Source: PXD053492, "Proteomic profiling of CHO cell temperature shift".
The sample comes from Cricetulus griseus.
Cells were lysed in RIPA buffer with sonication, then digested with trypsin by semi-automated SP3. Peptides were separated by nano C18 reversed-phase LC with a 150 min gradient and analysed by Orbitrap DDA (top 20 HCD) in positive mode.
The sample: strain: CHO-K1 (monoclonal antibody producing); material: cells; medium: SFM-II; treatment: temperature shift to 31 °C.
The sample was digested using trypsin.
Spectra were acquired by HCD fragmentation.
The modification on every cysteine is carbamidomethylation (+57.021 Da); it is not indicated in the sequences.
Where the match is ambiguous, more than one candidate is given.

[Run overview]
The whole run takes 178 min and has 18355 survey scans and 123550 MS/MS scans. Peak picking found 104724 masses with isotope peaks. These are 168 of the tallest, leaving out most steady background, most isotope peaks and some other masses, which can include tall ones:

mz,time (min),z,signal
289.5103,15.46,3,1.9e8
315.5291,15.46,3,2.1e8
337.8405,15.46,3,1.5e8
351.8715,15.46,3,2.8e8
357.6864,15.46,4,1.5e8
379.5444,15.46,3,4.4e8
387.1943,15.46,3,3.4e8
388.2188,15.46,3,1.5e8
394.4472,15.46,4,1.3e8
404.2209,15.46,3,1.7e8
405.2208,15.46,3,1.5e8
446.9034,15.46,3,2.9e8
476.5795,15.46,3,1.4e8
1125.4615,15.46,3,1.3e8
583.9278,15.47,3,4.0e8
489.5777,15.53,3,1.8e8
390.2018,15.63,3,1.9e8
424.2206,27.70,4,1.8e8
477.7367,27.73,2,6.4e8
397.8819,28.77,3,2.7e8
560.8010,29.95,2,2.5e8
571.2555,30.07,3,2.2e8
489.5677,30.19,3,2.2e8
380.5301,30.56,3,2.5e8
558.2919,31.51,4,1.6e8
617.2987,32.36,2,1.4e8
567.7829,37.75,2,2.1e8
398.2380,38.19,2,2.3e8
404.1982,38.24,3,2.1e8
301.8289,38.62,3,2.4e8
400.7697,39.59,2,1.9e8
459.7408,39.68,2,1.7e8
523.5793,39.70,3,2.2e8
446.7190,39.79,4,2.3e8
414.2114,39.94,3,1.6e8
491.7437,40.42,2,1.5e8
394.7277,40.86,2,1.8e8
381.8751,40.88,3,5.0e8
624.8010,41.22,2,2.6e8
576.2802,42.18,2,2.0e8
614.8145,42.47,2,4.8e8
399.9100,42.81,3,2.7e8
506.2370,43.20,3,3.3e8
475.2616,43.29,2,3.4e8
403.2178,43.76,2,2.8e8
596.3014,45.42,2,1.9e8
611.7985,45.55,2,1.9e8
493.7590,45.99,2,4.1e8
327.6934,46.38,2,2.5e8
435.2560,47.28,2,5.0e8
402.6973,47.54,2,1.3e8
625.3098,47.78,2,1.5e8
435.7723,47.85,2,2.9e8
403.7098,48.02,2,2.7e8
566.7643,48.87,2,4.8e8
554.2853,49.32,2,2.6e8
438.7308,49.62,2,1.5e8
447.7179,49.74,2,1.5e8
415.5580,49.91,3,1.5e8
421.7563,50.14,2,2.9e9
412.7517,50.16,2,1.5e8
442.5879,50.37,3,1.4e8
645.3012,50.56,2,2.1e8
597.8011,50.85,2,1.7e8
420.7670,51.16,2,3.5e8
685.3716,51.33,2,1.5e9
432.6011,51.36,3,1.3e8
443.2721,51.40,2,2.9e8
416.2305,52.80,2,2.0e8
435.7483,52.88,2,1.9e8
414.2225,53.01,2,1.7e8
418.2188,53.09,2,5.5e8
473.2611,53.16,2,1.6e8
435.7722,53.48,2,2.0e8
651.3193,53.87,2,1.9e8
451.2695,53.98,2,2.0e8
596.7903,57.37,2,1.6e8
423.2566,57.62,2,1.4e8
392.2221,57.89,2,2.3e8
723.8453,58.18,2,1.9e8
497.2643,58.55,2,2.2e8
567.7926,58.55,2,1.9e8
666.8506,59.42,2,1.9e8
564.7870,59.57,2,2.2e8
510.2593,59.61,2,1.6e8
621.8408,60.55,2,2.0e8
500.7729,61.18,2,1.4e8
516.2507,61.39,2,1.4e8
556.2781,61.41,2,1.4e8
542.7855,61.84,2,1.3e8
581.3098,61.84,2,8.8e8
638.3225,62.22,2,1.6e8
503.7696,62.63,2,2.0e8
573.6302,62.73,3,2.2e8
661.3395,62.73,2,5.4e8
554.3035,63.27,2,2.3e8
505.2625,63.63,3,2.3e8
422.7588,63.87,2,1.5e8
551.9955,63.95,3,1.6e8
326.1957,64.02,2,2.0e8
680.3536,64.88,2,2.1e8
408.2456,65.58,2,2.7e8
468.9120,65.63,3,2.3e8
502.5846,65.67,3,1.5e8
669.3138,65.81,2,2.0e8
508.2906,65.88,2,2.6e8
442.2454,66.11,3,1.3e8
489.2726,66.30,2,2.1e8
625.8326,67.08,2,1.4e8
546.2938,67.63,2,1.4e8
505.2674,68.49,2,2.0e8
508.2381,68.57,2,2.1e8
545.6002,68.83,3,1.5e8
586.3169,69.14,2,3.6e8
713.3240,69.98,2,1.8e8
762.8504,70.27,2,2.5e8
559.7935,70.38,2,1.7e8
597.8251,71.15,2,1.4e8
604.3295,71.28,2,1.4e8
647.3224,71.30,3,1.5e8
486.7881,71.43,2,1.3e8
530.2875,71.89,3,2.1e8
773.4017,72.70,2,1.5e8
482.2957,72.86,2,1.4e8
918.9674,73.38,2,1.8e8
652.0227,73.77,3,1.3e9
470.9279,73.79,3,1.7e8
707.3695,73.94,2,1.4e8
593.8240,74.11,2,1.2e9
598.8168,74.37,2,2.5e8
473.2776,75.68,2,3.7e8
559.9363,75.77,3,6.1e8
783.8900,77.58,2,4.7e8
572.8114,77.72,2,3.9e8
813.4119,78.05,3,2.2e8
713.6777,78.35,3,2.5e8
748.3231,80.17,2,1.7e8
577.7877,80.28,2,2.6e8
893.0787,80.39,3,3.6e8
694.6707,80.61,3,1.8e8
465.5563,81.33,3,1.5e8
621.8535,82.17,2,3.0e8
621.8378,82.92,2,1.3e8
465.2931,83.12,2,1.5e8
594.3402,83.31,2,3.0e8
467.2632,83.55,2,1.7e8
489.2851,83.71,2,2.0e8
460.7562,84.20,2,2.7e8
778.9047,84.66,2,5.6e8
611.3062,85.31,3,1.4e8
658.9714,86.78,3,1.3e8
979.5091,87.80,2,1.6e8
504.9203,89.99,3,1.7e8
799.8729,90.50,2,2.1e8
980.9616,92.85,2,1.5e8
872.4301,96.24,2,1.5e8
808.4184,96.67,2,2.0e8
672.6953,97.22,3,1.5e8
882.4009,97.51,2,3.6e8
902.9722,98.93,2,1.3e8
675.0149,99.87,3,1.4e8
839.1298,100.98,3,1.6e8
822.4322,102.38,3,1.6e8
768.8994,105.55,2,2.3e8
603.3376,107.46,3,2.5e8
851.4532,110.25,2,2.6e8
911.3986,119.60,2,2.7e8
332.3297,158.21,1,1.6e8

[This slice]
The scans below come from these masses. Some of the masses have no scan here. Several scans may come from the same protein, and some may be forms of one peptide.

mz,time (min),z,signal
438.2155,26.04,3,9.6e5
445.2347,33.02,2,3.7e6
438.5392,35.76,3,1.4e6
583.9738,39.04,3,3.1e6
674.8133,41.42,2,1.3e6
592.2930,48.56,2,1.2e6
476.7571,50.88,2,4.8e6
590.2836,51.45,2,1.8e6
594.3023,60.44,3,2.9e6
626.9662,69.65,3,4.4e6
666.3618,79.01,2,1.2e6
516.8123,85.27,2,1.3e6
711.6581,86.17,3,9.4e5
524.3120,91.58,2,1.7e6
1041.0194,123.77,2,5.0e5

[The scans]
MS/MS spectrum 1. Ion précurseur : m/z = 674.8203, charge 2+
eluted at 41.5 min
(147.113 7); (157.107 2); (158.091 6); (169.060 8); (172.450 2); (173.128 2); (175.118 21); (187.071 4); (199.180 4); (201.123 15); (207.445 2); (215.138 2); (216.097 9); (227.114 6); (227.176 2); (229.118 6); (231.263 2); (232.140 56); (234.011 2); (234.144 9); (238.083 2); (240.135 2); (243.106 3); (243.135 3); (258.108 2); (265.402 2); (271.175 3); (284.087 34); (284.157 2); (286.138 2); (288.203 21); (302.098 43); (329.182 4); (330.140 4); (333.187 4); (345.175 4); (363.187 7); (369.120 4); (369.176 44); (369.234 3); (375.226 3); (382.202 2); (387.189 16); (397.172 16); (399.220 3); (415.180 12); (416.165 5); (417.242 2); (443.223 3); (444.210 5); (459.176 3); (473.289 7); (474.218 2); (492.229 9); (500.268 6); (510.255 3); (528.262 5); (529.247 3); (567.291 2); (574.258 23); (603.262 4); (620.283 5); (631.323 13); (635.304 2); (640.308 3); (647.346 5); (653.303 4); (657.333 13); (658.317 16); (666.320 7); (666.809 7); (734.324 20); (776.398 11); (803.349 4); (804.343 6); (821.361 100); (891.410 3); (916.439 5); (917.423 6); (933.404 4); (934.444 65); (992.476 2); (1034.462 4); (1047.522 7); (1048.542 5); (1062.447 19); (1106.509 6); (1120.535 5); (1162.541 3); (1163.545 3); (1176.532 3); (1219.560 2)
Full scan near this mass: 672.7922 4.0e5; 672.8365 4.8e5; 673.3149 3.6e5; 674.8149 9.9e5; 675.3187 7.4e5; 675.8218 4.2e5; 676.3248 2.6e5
Assignments: 147.113 = y1 | 169.060 = b2-H2O | 173.128 = int LS-CO | 187.071 = b2 | 199.180 = int IL-CO | 201.123 = int LS | 227.176 = int IL | 229.118 = int DI | 234.144 = y2 | 243.106 = int NQ | 258.108 = int QE | 284.087 = b3-H2O | 286.138 = int GDI | 302.098 = b3 | 330.140 = int SNQ | 345.175 = y3-H2O | 363.187 = y3 | 397.172 = b4-H2O | 399.220 = int GDIL | 415.180 = b4 | 443.223 = int LSNQ | 474.218 = y4-H2O | 492.229 = y4 | 500.268 = a5 | 510.255 = b5-H2O | 528.262 = b5 | 603.262 = y5-NH3 | 620.283 = y5 | 734.324 = y6 | 803.349 = y7-H2O | 804.343 = y7-NH3 | 821.361 = y7 | 916.439 = y8-H2O | 917.423 = y8-NH3 | 934.444 = y8 | 1047.522 = y9 | 1162.541 = y10 | 1163.545 = y10 M+1 | 1219.560 = y11
Interpretation: EGDILSNQEESK, 90%
Source protein: DNA fragmentation factor subunit alpha (Dffa, A0A8C2MJP3)

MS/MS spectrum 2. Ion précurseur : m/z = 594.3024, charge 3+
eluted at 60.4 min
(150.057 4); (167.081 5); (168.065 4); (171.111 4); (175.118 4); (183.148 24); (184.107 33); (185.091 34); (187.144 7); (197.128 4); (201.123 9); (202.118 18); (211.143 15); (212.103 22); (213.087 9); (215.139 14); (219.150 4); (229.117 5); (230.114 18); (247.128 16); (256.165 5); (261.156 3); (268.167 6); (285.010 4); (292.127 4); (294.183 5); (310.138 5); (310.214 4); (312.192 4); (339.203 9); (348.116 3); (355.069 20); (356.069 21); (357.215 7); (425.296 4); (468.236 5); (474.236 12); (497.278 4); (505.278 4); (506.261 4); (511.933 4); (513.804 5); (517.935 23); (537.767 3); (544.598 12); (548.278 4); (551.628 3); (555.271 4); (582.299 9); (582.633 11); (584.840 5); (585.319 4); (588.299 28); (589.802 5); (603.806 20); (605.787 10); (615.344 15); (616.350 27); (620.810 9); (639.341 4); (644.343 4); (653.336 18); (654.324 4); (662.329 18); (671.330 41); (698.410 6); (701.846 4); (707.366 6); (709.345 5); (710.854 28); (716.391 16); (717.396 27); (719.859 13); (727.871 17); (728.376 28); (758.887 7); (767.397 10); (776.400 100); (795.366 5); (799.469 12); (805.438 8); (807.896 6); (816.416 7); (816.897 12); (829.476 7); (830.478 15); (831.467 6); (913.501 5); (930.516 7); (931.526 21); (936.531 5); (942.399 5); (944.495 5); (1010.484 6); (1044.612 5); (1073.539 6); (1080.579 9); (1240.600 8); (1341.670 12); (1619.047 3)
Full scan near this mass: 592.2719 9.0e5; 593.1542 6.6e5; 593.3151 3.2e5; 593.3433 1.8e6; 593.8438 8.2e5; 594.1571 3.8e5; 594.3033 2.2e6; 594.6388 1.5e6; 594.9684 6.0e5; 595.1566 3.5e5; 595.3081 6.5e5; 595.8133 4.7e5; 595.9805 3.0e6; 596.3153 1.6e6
Assignments: 202.118 = a2 | 212.103 = b2-H2O | 213.087 = b2-NH3 | 229.117 = y2-H2O | 230.114 = b2 | 247.128 = y2 | 294.183 = int TPL-H2O | 310.138 = b3-NH3 | 312.192 = int TPL | 497.278 = y9++ | 517.935 = y14+++ | 588.299 = parent-H2O+++ | 620.810 = y11++ | 662.329 = y12-H2O++ | 671.330 = y12++ | 698.410 = y6 | 709.345 = b13-H2O++ | 727.871 = y13++ | 728.376 = y13++ M+1 | 758.887 = b14-H2O++ | 767.397 = y14-H2O++ | 776.400 = y14++ | 799.469 = y7 | 816.897 = b15-NH3++ | 936.531 = y8 | 1080.579 = y10 | 1240.600 = y11 | 1341.670 = y12
Interpretation: QTPLTCSGHTRPVVDL, 99%
Source protein: Serine-threonine kinase receptor-associated protein (Strap, A0A8C2LHH8)

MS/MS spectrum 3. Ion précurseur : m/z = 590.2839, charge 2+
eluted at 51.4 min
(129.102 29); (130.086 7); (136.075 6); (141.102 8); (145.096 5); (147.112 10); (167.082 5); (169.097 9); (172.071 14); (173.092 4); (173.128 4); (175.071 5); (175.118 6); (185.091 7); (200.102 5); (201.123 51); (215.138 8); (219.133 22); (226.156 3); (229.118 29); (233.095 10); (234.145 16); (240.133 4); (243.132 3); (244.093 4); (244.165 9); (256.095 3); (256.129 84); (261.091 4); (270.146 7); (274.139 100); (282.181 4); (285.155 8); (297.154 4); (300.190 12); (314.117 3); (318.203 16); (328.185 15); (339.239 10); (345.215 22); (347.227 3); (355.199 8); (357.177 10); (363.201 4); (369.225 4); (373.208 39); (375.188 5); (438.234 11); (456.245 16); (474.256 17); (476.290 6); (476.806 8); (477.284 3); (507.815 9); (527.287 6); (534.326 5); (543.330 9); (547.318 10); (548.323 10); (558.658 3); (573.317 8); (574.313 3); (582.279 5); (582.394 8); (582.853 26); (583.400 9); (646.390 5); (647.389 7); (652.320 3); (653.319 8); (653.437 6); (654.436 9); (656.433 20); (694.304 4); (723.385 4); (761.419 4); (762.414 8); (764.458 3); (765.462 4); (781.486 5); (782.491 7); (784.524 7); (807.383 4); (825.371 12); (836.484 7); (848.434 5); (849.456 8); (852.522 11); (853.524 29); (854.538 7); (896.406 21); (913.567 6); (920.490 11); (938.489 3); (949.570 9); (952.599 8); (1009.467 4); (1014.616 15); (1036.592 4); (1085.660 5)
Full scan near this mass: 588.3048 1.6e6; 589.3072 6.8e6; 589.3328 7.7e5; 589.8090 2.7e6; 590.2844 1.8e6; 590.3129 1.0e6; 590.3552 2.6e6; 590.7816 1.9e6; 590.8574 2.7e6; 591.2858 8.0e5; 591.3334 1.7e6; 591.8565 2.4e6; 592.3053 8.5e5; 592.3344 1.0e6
Assignments: 175.118 = y1 | 233.095 = a2 | 261.091 = b2 | 314.117 = b3-H2O | 363.201 = y3 | 476.290 = y4 | 547.318 = y5 | 646.390 = y6 | 761.419 = y7 | 848.434 = y8
Interpretation: EMASDVALTSR, 90%
Source protein: DNA fragmentation factor subunit alpha (Dffa, A0A8C2MJP3)
Looks chimeric with: DLVAQAPLKPK (2+, m/z 590.36): 147.112 = y1 | 229.118 = b2 | 244.165 = y2 | 328.185 = b3 | 527.287 = b5 | 582.394 = y5 | 653.437 = y6

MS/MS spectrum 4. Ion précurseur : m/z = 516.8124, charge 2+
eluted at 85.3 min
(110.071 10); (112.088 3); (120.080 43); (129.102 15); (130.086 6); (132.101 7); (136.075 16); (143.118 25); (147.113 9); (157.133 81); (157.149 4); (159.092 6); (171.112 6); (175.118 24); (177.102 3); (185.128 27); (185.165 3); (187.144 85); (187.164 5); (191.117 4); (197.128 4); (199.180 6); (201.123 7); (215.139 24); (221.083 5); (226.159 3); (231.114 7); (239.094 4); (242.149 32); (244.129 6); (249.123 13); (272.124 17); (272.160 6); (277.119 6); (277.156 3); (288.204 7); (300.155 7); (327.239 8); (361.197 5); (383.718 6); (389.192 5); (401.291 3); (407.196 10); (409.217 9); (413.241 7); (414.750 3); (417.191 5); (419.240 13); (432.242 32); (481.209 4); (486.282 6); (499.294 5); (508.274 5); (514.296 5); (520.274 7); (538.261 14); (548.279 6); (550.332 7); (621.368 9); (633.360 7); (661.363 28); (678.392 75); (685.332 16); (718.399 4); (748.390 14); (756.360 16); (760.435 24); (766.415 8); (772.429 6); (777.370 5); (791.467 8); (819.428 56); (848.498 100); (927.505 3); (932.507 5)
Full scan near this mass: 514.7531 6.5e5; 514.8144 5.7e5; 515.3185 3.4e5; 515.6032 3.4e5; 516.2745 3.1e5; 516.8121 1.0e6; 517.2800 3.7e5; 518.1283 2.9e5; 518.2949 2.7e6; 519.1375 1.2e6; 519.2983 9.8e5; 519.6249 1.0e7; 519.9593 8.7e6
Assignments: 112.088 = immonium R-NH3 | 136.075 = immonium Y | 157.133 = a2 | 175.118 = y1 | 185.128 = b2 | 242.149 = b3 | 550.332 = y4 | 621.368 = y5 | 661.363 = y6-NH3 | 678.392 = y6 | 848.498 = y8
Interpretation: AIGIGAYLVR, 70% or ALGIGAYLVR, 30%
Source protein: Acetyl-CoA carboxylase 1 (Acaca, A0A8C2N3F7)
Looks chimeric with: TLADIIMEK (2+, m/z 517.28): 147.113 = y1 | 215.139 = b2 | 407.196 = y3 | 633.360 = y5 | 748.390 = y6 | 819.428 = y7 | 932.507 = y8

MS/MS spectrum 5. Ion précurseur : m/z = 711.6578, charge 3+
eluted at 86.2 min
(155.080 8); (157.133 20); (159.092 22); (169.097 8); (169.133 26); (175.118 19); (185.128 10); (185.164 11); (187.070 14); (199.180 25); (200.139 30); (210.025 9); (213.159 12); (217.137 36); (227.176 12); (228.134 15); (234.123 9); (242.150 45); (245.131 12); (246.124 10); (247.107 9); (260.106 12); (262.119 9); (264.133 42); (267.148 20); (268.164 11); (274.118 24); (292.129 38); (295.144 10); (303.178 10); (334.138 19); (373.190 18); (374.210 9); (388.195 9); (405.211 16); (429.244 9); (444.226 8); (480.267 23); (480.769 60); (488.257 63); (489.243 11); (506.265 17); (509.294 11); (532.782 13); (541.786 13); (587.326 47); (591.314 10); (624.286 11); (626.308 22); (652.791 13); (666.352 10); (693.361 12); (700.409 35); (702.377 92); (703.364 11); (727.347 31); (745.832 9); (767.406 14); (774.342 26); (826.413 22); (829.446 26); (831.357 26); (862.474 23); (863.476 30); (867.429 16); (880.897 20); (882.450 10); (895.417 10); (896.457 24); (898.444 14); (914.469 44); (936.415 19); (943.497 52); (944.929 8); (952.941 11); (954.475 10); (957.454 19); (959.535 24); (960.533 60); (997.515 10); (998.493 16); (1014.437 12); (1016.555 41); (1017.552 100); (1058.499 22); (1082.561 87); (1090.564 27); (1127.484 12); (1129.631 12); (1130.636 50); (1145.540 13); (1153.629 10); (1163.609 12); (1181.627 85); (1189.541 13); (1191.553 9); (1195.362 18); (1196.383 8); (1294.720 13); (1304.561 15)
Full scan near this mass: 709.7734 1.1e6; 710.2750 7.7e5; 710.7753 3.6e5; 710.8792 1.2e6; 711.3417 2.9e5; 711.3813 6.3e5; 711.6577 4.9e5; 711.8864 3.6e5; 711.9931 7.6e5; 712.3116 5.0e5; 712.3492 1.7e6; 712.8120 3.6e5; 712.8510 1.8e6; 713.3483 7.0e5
Assignments: 159.092 = immonium W | 175.118 = y1 | 217.137 = a2 | 245.131 = b2 | 373.190 = b3 | 374.210 = y3 | 489.243 = y4 | 626.308 = y5 | 652.791 = y11++ | 727.347 = y6 | 745.832 = y12++ | 774.342 = y13++ | 826.413 = y7 | 831.357 = y14++ | 880.897 = y15++ | 936.415 = y16-NH3++ | 944.929 = y16++ | 957.454 = y8 | 1058.499 = y9 | 1189.541 = y10 | 1304.561 = y11
Interpretation: IMQVNGWDMTMVTHDQAR, 99%
Source protein: Tax1-binding protein 3 (Tax1bp3, A0A8C2M6G8)
Looks chimeric with: GEFFNELVGQQR (2+, m/z 712.35): 187.070 = b2 | 303.178 = y2 | 334.138 = b3 | 488.257 = y4 | 587.326 = y5 | 700.409 = y6 | 829.446 = y7 | 943.497 = y8 | 1090.564 = y9

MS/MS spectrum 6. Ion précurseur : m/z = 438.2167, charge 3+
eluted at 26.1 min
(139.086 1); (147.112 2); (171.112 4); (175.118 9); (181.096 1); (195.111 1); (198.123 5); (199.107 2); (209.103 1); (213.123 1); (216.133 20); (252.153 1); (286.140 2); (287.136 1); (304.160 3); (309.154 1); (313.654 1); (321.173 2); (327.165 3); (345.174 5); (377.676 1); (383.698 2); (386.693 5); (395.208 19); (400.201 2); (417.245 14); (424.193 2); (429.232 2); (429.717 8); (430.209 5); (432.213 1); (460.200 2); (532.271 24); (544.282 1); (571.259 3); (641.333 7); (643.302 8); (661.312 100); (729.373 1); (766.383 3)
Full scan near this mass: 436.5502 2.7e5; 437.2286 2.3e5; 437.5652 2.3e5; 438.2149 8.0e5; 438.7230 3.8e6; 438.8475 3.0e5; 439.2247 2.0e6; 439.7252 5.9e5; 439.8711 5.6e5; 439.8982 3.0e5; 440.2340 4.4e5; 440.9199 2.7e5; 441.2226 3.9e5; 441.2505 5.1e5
Assignments: 175.118 = y1 | 209.103 = b2 | 321.173 = y6++ | 424.193 = b4 | 432.213 = parent-H2O+++ | 544.282 = y5 | 571.259 = b5 | 641.333 = y6
Interpretation: HATNFTPSGQPR, 90%
Source protein: WD repeat-containing protein 74 (Wdr74, G3IHN4)

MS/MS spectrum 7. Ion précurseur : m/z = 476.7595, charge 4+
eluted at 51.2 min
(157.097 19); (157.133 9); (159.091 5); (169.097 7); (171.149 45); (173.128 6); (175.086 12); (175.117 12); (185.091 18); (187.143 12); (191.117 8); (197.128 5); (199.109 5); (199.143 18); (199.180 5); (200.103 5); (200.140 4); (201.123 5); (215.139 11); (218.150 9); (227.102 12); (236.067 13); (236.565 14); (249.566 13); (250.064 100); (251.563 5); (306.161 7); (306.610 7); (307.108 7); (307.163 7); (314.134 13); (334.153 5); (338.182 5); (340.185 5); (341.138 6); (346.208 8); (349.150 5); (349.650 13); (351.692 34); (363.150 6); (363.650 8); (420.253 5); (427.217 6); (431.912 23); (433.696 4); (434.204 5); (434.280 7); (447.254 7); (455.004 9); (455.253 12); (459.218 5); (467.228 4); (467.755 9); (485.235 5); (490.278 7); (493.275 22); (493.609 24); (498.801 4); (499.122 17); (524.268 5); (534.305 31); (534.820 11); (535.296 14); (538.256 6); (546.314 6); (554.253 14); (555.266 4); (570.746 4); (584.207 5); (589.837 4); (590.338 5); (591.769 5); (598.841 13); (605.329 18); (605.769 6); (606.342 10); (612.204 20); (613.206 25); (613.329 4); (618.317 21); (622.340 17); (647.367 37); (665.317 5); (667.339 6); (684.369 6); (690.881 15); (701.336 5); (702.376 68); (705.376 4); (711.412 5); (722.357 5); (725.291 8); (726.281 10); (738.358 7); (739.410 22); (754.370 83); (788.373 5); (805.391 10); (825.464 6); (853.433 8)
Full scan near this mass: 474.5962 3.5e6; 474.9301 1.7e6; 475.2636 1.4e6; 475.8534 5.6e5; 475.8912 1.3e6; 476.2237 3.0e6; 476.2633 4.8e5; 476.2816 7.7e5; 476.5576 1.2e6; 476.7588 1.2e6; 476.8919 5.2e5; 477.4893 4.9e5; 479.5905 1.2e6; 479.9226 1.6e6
Assignments: 157.097 = a2 | 175.117 = y1 | 185.091 = b2 | 314.134 = b3 | 427.217 = b4 | 431.912 = y11+++ | 434.280 = y7++ | 455.004 = y16++++ | 455.253 = y16++++ M+1 | 493.275 = y13+++ | 493.609 = y13+++ M+1 | 498.801 = y8++ | 524.268 = b5 | 589.837 = y10-H2O++ | 590.338 = y10-H2O++ M+1 | 598.841 = y10++ | 606.342 = y16+++ | 647.367 = y11++ | 690.881 = y12++ | 739.410 = y13++
Interpretation: SPELPSPEAEKRPPTLR, 99%
Source protein: Mitochondrial disaggregase (I79_021501, G3ICU8)
Looks chimeric with: VVSLSEYR (2+, m/z 476.76): 199.143 = b2 | 338.182 = y2 | 467.228 = y3 | 554.253 = y4 | 667.339 = y5 | 754.370 = y6

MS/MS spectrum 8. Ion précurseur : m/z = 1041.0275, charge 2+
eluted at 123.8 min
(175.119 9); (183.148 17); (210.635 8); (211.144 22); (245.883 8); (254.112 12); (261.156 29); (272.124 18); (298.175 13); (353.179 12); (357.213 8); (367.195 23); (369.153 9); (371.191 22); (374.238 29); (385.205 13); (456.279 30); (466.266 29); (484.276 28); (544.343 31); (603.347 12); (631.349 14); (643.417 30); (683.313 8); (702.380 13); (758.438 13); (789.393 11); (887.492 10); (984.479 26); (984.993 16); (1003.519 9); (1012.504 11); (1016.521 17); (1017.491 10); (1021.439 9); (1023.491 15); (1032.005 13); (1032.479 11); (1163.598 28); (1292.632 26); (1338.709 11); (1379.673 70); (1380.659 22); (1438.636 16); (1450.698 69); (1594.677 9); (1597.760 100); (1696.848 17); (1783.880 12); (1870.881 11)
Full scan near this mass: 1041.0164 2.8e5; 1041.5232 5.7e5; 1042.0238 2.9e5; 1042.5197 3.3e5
Assignments: 183.148 = a2 | 211.144 = b2 | 254.112 = int PSS-H2O | 261.156 = y2 | 272.124 = int PSS | 298.175 = b3 | 357.213 = y3-NH3 | 367.195 = b4-H2O | 371.191 = int PSSV | 374.238 = y3 | 385.205 = b4 | 456.279 = a5 | 466.266 = b5-H2O | 484.276 = b5 | 544.343 = y5 | 603.347 = a6 | 631.349 = b6 | 643.417 = y6 | 702.380 = b7 | 758.438 = y7 | 887.492 = y8 | 984.479 = y18++ | 1016.521 = y9 | 1032.005 = parent-H2O++ | 1163.598 = y10 | 1292.632 = y11 | 1379.673 = y12 | 1438.636 = b13 | 1450.698 = y13 | 1597.760 = y14 | 1696.848 = y15 | 1783.880 = y16 | 1870.881 = y17
Interpretation: LPSSVFASEFEEDVGLLNK, 99%
Source protein: Protein LTV1 homolog (Ltv1, A0A9J7FHW2)

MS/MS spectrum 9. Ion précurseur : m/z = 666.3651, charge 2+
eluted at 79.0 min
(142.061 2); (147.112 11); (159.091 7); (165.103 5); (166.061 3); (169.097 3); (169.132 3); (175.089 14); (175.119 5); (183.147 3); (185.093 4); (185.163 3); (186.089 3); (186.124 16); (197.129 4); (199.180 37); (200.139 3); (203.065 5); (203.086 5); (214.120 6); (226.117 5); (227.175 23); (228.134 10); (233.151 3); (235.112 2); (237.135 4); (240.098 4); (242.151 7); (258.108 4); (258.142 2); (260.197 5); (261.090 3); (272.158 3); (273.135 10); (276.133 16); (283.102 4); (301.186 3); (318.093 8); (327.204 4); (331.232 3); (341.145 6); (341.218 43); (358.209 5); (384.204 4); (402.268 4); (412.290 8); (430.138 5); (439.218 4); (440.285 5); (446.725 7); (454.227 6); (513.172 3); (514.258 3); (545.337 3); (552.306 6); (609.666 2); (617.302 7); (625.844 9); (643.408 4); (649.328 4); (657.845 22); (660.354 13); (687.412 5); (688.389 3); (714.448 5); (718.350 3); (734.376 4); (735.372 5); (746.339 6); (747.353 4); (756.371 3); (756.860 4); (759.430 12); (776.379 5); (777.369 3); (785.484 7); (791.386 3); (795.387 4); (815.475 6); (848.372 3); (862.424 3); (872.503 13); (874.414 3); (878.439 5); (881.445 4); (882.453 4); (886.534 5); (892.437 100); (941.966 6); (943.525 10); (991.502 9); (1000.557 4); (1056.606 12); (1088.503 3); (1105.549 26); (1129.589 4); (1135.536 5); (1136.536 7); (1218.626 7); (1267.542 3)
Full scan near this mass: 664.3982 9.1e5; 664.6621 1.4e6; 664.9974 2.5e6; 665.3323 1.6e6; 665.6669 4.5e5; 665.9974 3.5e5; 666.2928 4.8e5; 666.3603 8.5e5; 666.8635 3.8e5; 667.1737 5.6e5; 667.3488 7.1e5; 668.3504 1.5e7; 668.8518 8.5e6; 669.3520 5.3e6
Assignments: 147.112 = y1 | 169.132 = int VP-CO | 186.124 = int NV-CO | 197.129 = int VP | 199.180 = a2 | 200.139 = int LN-CO | 214.120 = int NV | 226.117 = int PQ | 227.175 = b2 | 228.134 = int LN | 258.142 = y2-H2O | 327.204 = int LNV | 341.145 = int PQD | 341.218 = b3 | 412.290 = a4 | 439.218 = y3 | 440.285 = b4 | 446.725 = y7++ | 454.227 = int PQDL | 552.306 = y4 | 657.845 = parent-NH3++ | 777.369 = y6-H2O | 795.387 = y6 | 892.437 = y7 | 991.502 = y8 | 1105.549 = y9 | 1218.626 = y10
Interpretation: ILNVPQDLYEK, 99%
Source protein: Acetyl-CoA carboxylase 1 (Acaca, A0A8C2N3F7)
Looks chimeric with: SDDMFTFQGPGK (2+, m/z 665.29): 203.065 = b2 | 301.186 = y3 | 318.093 = b3 | 358.209 = y4 | 734.376 = y7 | 881.445 = y8

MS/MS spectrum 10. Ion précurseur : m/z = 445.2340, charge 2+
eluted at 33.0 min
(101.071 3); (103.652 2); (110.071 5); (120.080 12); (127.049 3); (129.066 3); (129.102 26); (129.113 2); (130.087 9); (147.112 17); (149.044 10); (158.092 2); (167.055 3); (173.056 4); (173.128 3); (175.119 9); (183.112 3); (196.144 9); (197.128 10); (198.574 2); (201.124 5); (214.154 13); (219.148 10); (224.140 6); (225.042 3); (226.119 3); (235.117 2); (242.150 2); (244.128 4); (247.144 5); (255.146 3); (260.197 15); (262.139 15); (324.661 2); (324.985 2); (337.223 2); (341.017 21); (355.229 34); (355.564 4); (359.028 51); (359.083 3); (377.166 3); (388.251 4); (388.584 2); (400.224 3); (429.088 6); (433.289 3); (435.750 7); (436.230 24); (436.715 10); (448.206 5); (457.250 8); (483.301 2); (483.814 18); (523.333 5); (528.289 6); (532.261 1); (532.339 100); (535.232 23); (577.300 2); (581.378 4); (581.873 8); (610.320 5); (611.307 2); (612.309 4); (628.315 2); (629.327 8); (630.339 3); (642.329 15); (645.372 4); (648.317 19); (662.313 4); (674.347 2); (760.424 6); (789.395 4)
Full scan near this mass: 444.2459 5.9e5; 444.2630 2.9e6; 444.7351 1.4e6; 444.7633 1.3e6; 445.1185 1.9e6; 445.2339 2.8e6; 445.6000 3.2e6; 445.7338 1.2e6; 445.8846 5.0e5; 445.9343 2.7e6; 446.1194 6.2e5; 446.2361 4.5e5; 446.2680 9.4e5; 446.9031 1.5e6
Assignments: 101.071 = a1 | 129.102 = y1-H2O | 130.087 = y1-NH3 | 147.112 = y1 | 214.154 = a2 | 224.140 = b2-H2O | 242.150 = b2 | 244.128 = y2-H2O | 262.139 = y2 | 324.661 = y6++ | 337.223 = b3-H2O | 355.229 = b3 | 377.166 = y3 | 436.230 = parent-H2O++ | 436.715 = parent-NH3++ | 448.206 = y4 | 535.232 = y5 | 610.320 = b6-H2O | 611.307 = b6-NH3 | 648.317 = y6
Interpretation: QILSADDK, 99%
Source protein: Serine-threonine kinase receptor-associated protein (Strap, A0A8C2LHH8)
Looks chimeric with: VFNAGGAPR (2+, m/z 444.74): 175.119 = y1 | 247.144 = b2 | 457.250 = y5 | 528.289 = y6 | 642.329 = y7 | 789.395 = y8

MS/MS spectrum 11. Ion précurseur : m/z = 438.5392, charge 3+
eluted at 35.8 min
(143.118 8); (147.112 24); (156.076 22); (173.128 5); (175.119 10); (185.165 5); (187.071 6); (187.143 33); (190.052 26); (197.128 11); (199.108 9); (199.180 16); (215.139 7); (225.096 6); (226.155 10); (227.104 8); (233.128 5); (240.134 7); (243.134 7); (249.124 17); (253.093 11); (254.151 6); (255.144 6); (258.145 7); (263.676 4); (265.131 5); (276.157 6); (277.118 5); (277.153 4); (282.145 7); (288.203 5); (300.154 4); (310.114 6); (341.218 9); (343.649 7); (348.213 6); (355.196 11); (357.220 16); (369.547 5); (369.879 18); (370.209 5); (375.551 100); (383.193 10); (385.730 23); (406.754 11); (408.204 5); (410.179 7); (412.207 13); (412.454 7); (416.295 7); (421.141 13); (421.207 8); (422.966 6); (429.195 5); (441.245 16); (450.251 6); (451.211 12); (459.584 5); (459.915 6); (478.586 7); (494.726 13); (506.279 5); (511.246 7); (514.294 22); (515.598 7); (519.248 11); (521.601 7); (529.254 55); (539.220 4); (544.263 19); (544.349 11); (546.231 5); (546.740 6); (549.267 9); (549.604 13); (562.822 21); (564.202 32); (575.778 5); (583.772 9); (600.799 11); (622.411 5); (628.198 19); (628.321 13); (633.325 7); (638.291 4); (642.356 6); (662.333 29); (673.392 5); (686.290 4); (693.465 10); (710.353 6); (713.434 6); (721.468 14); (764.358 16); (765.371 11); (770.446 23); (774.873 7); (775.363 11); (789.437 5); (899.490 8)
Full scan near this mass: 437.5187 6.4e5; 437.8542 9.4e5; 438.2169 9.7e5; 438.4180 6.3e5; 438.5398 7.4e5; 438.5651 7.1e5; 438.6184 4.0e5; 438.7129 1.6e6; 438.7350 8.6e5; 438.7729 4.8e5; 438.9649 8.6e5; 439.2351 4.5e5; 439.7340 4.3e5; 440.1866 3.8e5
Assignments: 175.119 = y1 | 249.124 = a2 | 255.144 = y2-NH3 | 265.131 = y4++ | 277.118 = b2 | 343.649 = b6++ | 383.193 = y6++ | 511.246 = y4-H2O | 519.248 = y9++ | 529.254 = y4 | 583.772 = y10++ | 628.321 = y5 | 686.290 = b6 | 765.371 = y6
Interpretation: FENSAHVPCPR, 85% or something else, 15%
Source protein: Acetyl-CoA carboxylase 1 (Acaca, A0A8C2N3F7)

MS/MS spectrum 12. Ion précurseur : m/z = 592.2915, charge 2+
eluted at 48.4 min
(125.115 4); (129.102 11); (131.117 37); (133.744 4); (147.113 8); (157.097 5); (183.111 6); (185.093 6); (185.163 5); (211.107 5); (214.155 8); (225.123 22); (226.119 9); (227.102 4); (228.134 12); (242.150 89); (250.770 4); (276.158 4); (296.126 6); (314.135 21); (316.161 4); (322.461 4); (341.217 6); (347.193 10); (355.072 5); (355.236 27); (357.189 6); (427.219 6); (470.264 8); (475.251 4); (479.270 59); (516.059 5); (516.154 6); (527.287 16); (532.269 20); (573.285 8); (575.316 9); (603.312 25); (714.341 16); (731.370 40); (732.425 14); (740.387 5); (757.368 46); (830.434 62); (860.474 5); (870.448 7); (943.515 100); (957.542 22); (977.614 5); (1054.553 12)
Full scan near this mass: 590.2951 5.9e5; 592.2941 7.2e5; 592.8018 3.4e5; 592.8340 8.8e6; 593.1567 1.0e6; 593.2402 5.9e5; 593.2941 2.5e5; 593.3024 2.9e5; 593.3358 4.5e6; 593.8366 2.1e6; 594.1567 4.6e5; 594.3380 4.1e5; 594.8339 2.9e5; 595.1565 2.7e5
Compared with scan 7, the neutral mass is about 720.44 Da lighter. Recurring here: that scan's b2, b3 and b4.
Assignments: 129.102 = y1-H2O | 147.113 = y1 | 157.097 = a2 | 185.093 = b2 | 276.158 = y2 | 296.126 = b3-H2O | 314.135 = b3 | 347.193 = y3 | 427.219 = b4 | 573.285 = y5 | 757.368 = y7 | 870.448 = y8
Interpretation: SPELPSPEAEK, 99%
Source protein: Mitochondrial disaggregase (I79_021501, G3ICU8)

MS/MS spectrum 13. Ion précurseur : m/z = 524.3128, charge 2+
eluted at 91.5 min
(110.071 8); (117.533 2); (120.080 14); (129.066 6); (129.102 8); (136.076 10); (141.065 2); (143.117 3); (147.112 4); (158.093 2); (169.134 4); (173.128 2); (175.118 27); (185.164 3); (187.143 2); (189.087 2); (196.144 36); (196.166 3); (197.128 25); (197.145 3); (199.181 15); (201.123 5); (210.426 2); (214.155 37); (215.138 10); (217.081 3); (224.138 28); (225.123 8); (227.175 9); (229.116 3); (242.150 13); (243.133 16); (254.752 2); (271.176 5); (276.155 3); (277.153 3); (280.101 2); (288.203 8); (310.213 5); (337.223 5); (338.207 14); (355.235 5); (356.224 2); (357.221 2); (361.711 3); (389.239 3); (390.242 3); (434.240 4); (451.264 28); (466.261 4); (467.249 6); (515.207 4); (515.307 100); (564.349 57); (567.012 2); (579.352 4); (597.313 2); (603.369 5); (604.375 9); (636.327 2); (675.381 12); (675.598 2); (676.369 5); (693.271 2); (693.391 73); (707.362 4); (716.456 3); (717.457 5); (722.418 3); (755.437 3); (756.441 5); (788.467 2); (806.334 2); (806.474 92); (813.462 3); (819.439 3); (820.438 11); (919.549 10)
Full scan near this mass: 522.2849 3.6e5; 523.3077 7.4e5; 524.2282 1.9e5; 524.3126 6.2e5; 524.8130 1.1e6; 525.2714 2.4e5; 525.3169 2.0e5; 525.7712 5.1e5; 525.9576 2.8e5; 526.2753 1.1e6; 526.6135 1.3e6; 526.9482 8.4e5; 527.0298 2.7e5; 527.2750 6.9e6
Assignments: 136.076 = immonium Y | 158.093 = y1-NH3 | 175.118 = y1 | 199.181 = int LL-CO | 214.155 = a2 | 215.138 = int LE-CO | 224.138 = b2-H2O | 225.123 = b2-NH3 | 227.175 = int LL | 242.150 = b2 | 243.133 = int LE | 271.176 = y2-NH3 | 277.153 = int LY | 288.203 = y2 | 337.223 = b3-H2O | 338.207 = b3-NH3 | 355.235 = b3 | 434.240 = y3-NH3 | 451.264 = y3 | 466.261 = b4-H2O | 467.249 = b4-NH3 | 515.307 = parent-H2O++ | 564.349 = y4 | 579.352 = b5-H2O | 675.381 = y5-H2O | 676.369 = y5-NH3 | 693.391 = y5 | 788.467 = y6-H2O | 806.474 = y6
Interpretation: QLLELYLR, 99%
Source protein: DNA fragmentation factor subunit alpha (Dffa, A0A8C2MJP3)

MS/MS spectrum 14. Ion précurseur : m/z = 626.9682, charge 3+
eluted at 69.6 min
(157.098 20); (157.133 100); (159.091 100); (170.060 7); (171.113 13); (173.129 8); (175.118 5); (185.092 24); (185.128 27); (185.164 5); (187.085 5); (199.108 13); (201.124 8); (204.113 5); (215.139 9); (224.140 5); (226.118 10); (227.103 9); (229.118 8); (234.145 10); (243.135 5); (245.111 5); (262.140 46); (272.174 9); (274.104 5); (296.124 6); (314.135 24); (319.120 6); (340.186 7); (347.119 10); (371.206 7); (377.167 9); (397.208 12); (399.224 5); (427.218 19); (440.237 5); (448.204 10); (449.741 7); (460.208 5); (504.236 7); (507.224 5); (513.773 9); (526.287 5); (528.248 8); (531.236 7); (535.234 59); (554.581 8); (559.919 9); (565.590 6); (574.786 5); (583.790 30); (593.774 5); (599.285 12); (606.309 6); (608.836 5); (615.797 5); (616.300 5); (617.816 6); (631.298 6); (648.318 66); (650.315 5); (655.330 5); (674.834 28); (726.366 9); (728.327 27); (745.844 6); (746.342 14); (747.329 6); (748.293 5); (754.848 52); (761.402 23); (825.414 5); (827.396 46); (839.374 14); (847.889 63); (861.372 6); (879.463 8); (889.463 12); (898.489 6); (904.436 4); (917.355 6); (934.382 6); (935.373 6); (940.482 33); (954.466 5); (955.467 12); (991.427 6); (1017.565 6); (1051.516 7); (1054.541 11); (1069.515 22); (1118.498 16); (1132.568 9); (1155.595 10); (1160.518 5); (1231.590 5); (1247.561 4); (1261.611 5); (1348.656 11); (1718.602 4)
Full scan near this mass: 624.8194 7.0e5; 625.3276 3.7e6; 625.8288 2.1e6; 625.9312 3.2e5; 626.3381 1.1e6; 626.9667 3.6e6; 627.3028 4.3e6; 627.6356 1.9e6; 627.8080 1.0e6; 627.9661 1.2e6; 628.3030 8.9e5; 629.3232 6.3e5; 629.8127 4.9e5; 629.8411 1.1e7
Against scan 10, this peptide measures about 989.43 Da heavier. Shared peaks include scan 10's y2, y3, y4, y5 and y6. Moved by the same mass: that scan's b2 to 1231.590 (b10 here).
Assignments: 157.133 = a2 | 159.091 = immonium W | 173.129 = int LS-CO | 185.128 = b2 | 201.124 = int LS | 245.111 = y2-NH3 | 262.140 = y2 | 274.104 = int SAD | 319.120 = int WC-CO | 347.119 = int WC | 371.206 = b3 | 377.167 = y3 | 448.204 = y4 | 531.236 = b4 | 535.234 = y5 | 565.590 = y14+++ | 616.300 = b10++ | 631.298 = y6-NH3 | 648.318 = y6 | 674.834 = y12++ | 745.844 = y13-H2O++ | 746.342 = y13-NH3++ | 754.848 = y13++ | 761.402 = y7 | 839.374 = y14-NH3++ | 847.889 = y14++ | 889.463 = y8 | 904.436 = y15++ | 1017.565 = y9 | 1118.498 = b9 | 1132.568 = y10 | 1231.590 = b10 | 1261.611 = y11 | 1348.656 = y12
Interpretation: ALWCSEDKQILSADDK, 99%
Source protein: Serine-threonine kinase receptor-associated protein (Strap, A0A8C2LHH8)

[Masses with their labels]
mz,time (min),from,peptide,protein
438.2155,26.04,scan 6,HATNFTPSGQPR,Wdr74
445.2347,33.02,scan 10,QILSADDK,Strap
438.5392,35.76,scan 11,FENSAHVPCPR,Acaca
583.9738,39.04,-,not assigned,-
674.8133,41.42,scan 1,EGDILSNQEESK,Dffa
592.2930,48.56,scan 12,SPELPSPEAEK,Mitochondrial disaggregase (G3ICU8)
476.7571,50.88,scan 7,SPELPSPEAEKRPPTLR,Mitochondrial disaggregase (G3ICU8)
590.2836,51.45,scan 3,EMASDVALTSR,Dffa
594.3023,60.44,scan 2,QTPLTCSGHTRPVVDL,Strap
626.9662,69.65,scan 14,ALWCSEDKQILSADDK,Strap
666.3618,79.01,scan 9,ILNVPQDLYEK,Acaca
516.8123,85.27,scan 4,AIGIGAYLVR (I or L uncertain),Acaca
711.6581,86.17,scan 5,IMQVNGWDMTMVTHDQAR,Tax1bp3
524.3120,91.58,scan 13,QLLELYLR,Dffa
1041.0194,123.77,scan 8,LPSSVFASEFEEDVGLLNK,Ltv1

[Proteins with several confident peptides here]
- Scans 1, 3 and 13: 3 peptides of DNA fragmentation factor subunit alpha (Dffa, A0A8C2MJP3). These scans cover residues 190-197, 202-213 and 230-240 of its 331 residues.
- Scans 2, 10 and 14: 3 peptides of Serine-threonine kinase receptor-associated protein (Strap, A0A8C2LHH8). These scans cover residues 5-20 and 149-164 of its 350 residues.
- Scans 4, 9 and 11: 3 peptides of Acetyl-CoA carboxylase 1 (Acaca, A0A8C2N3F7). These scans cover residues 316-326, 530-540 and 1862-1871 of its 2384 residues.
- Scans 7 and 12: 2 peptides of Mitochondrial disaggregase (I79_021501, G3ICU8). These scans cover residues 632-648 of its 676 residues.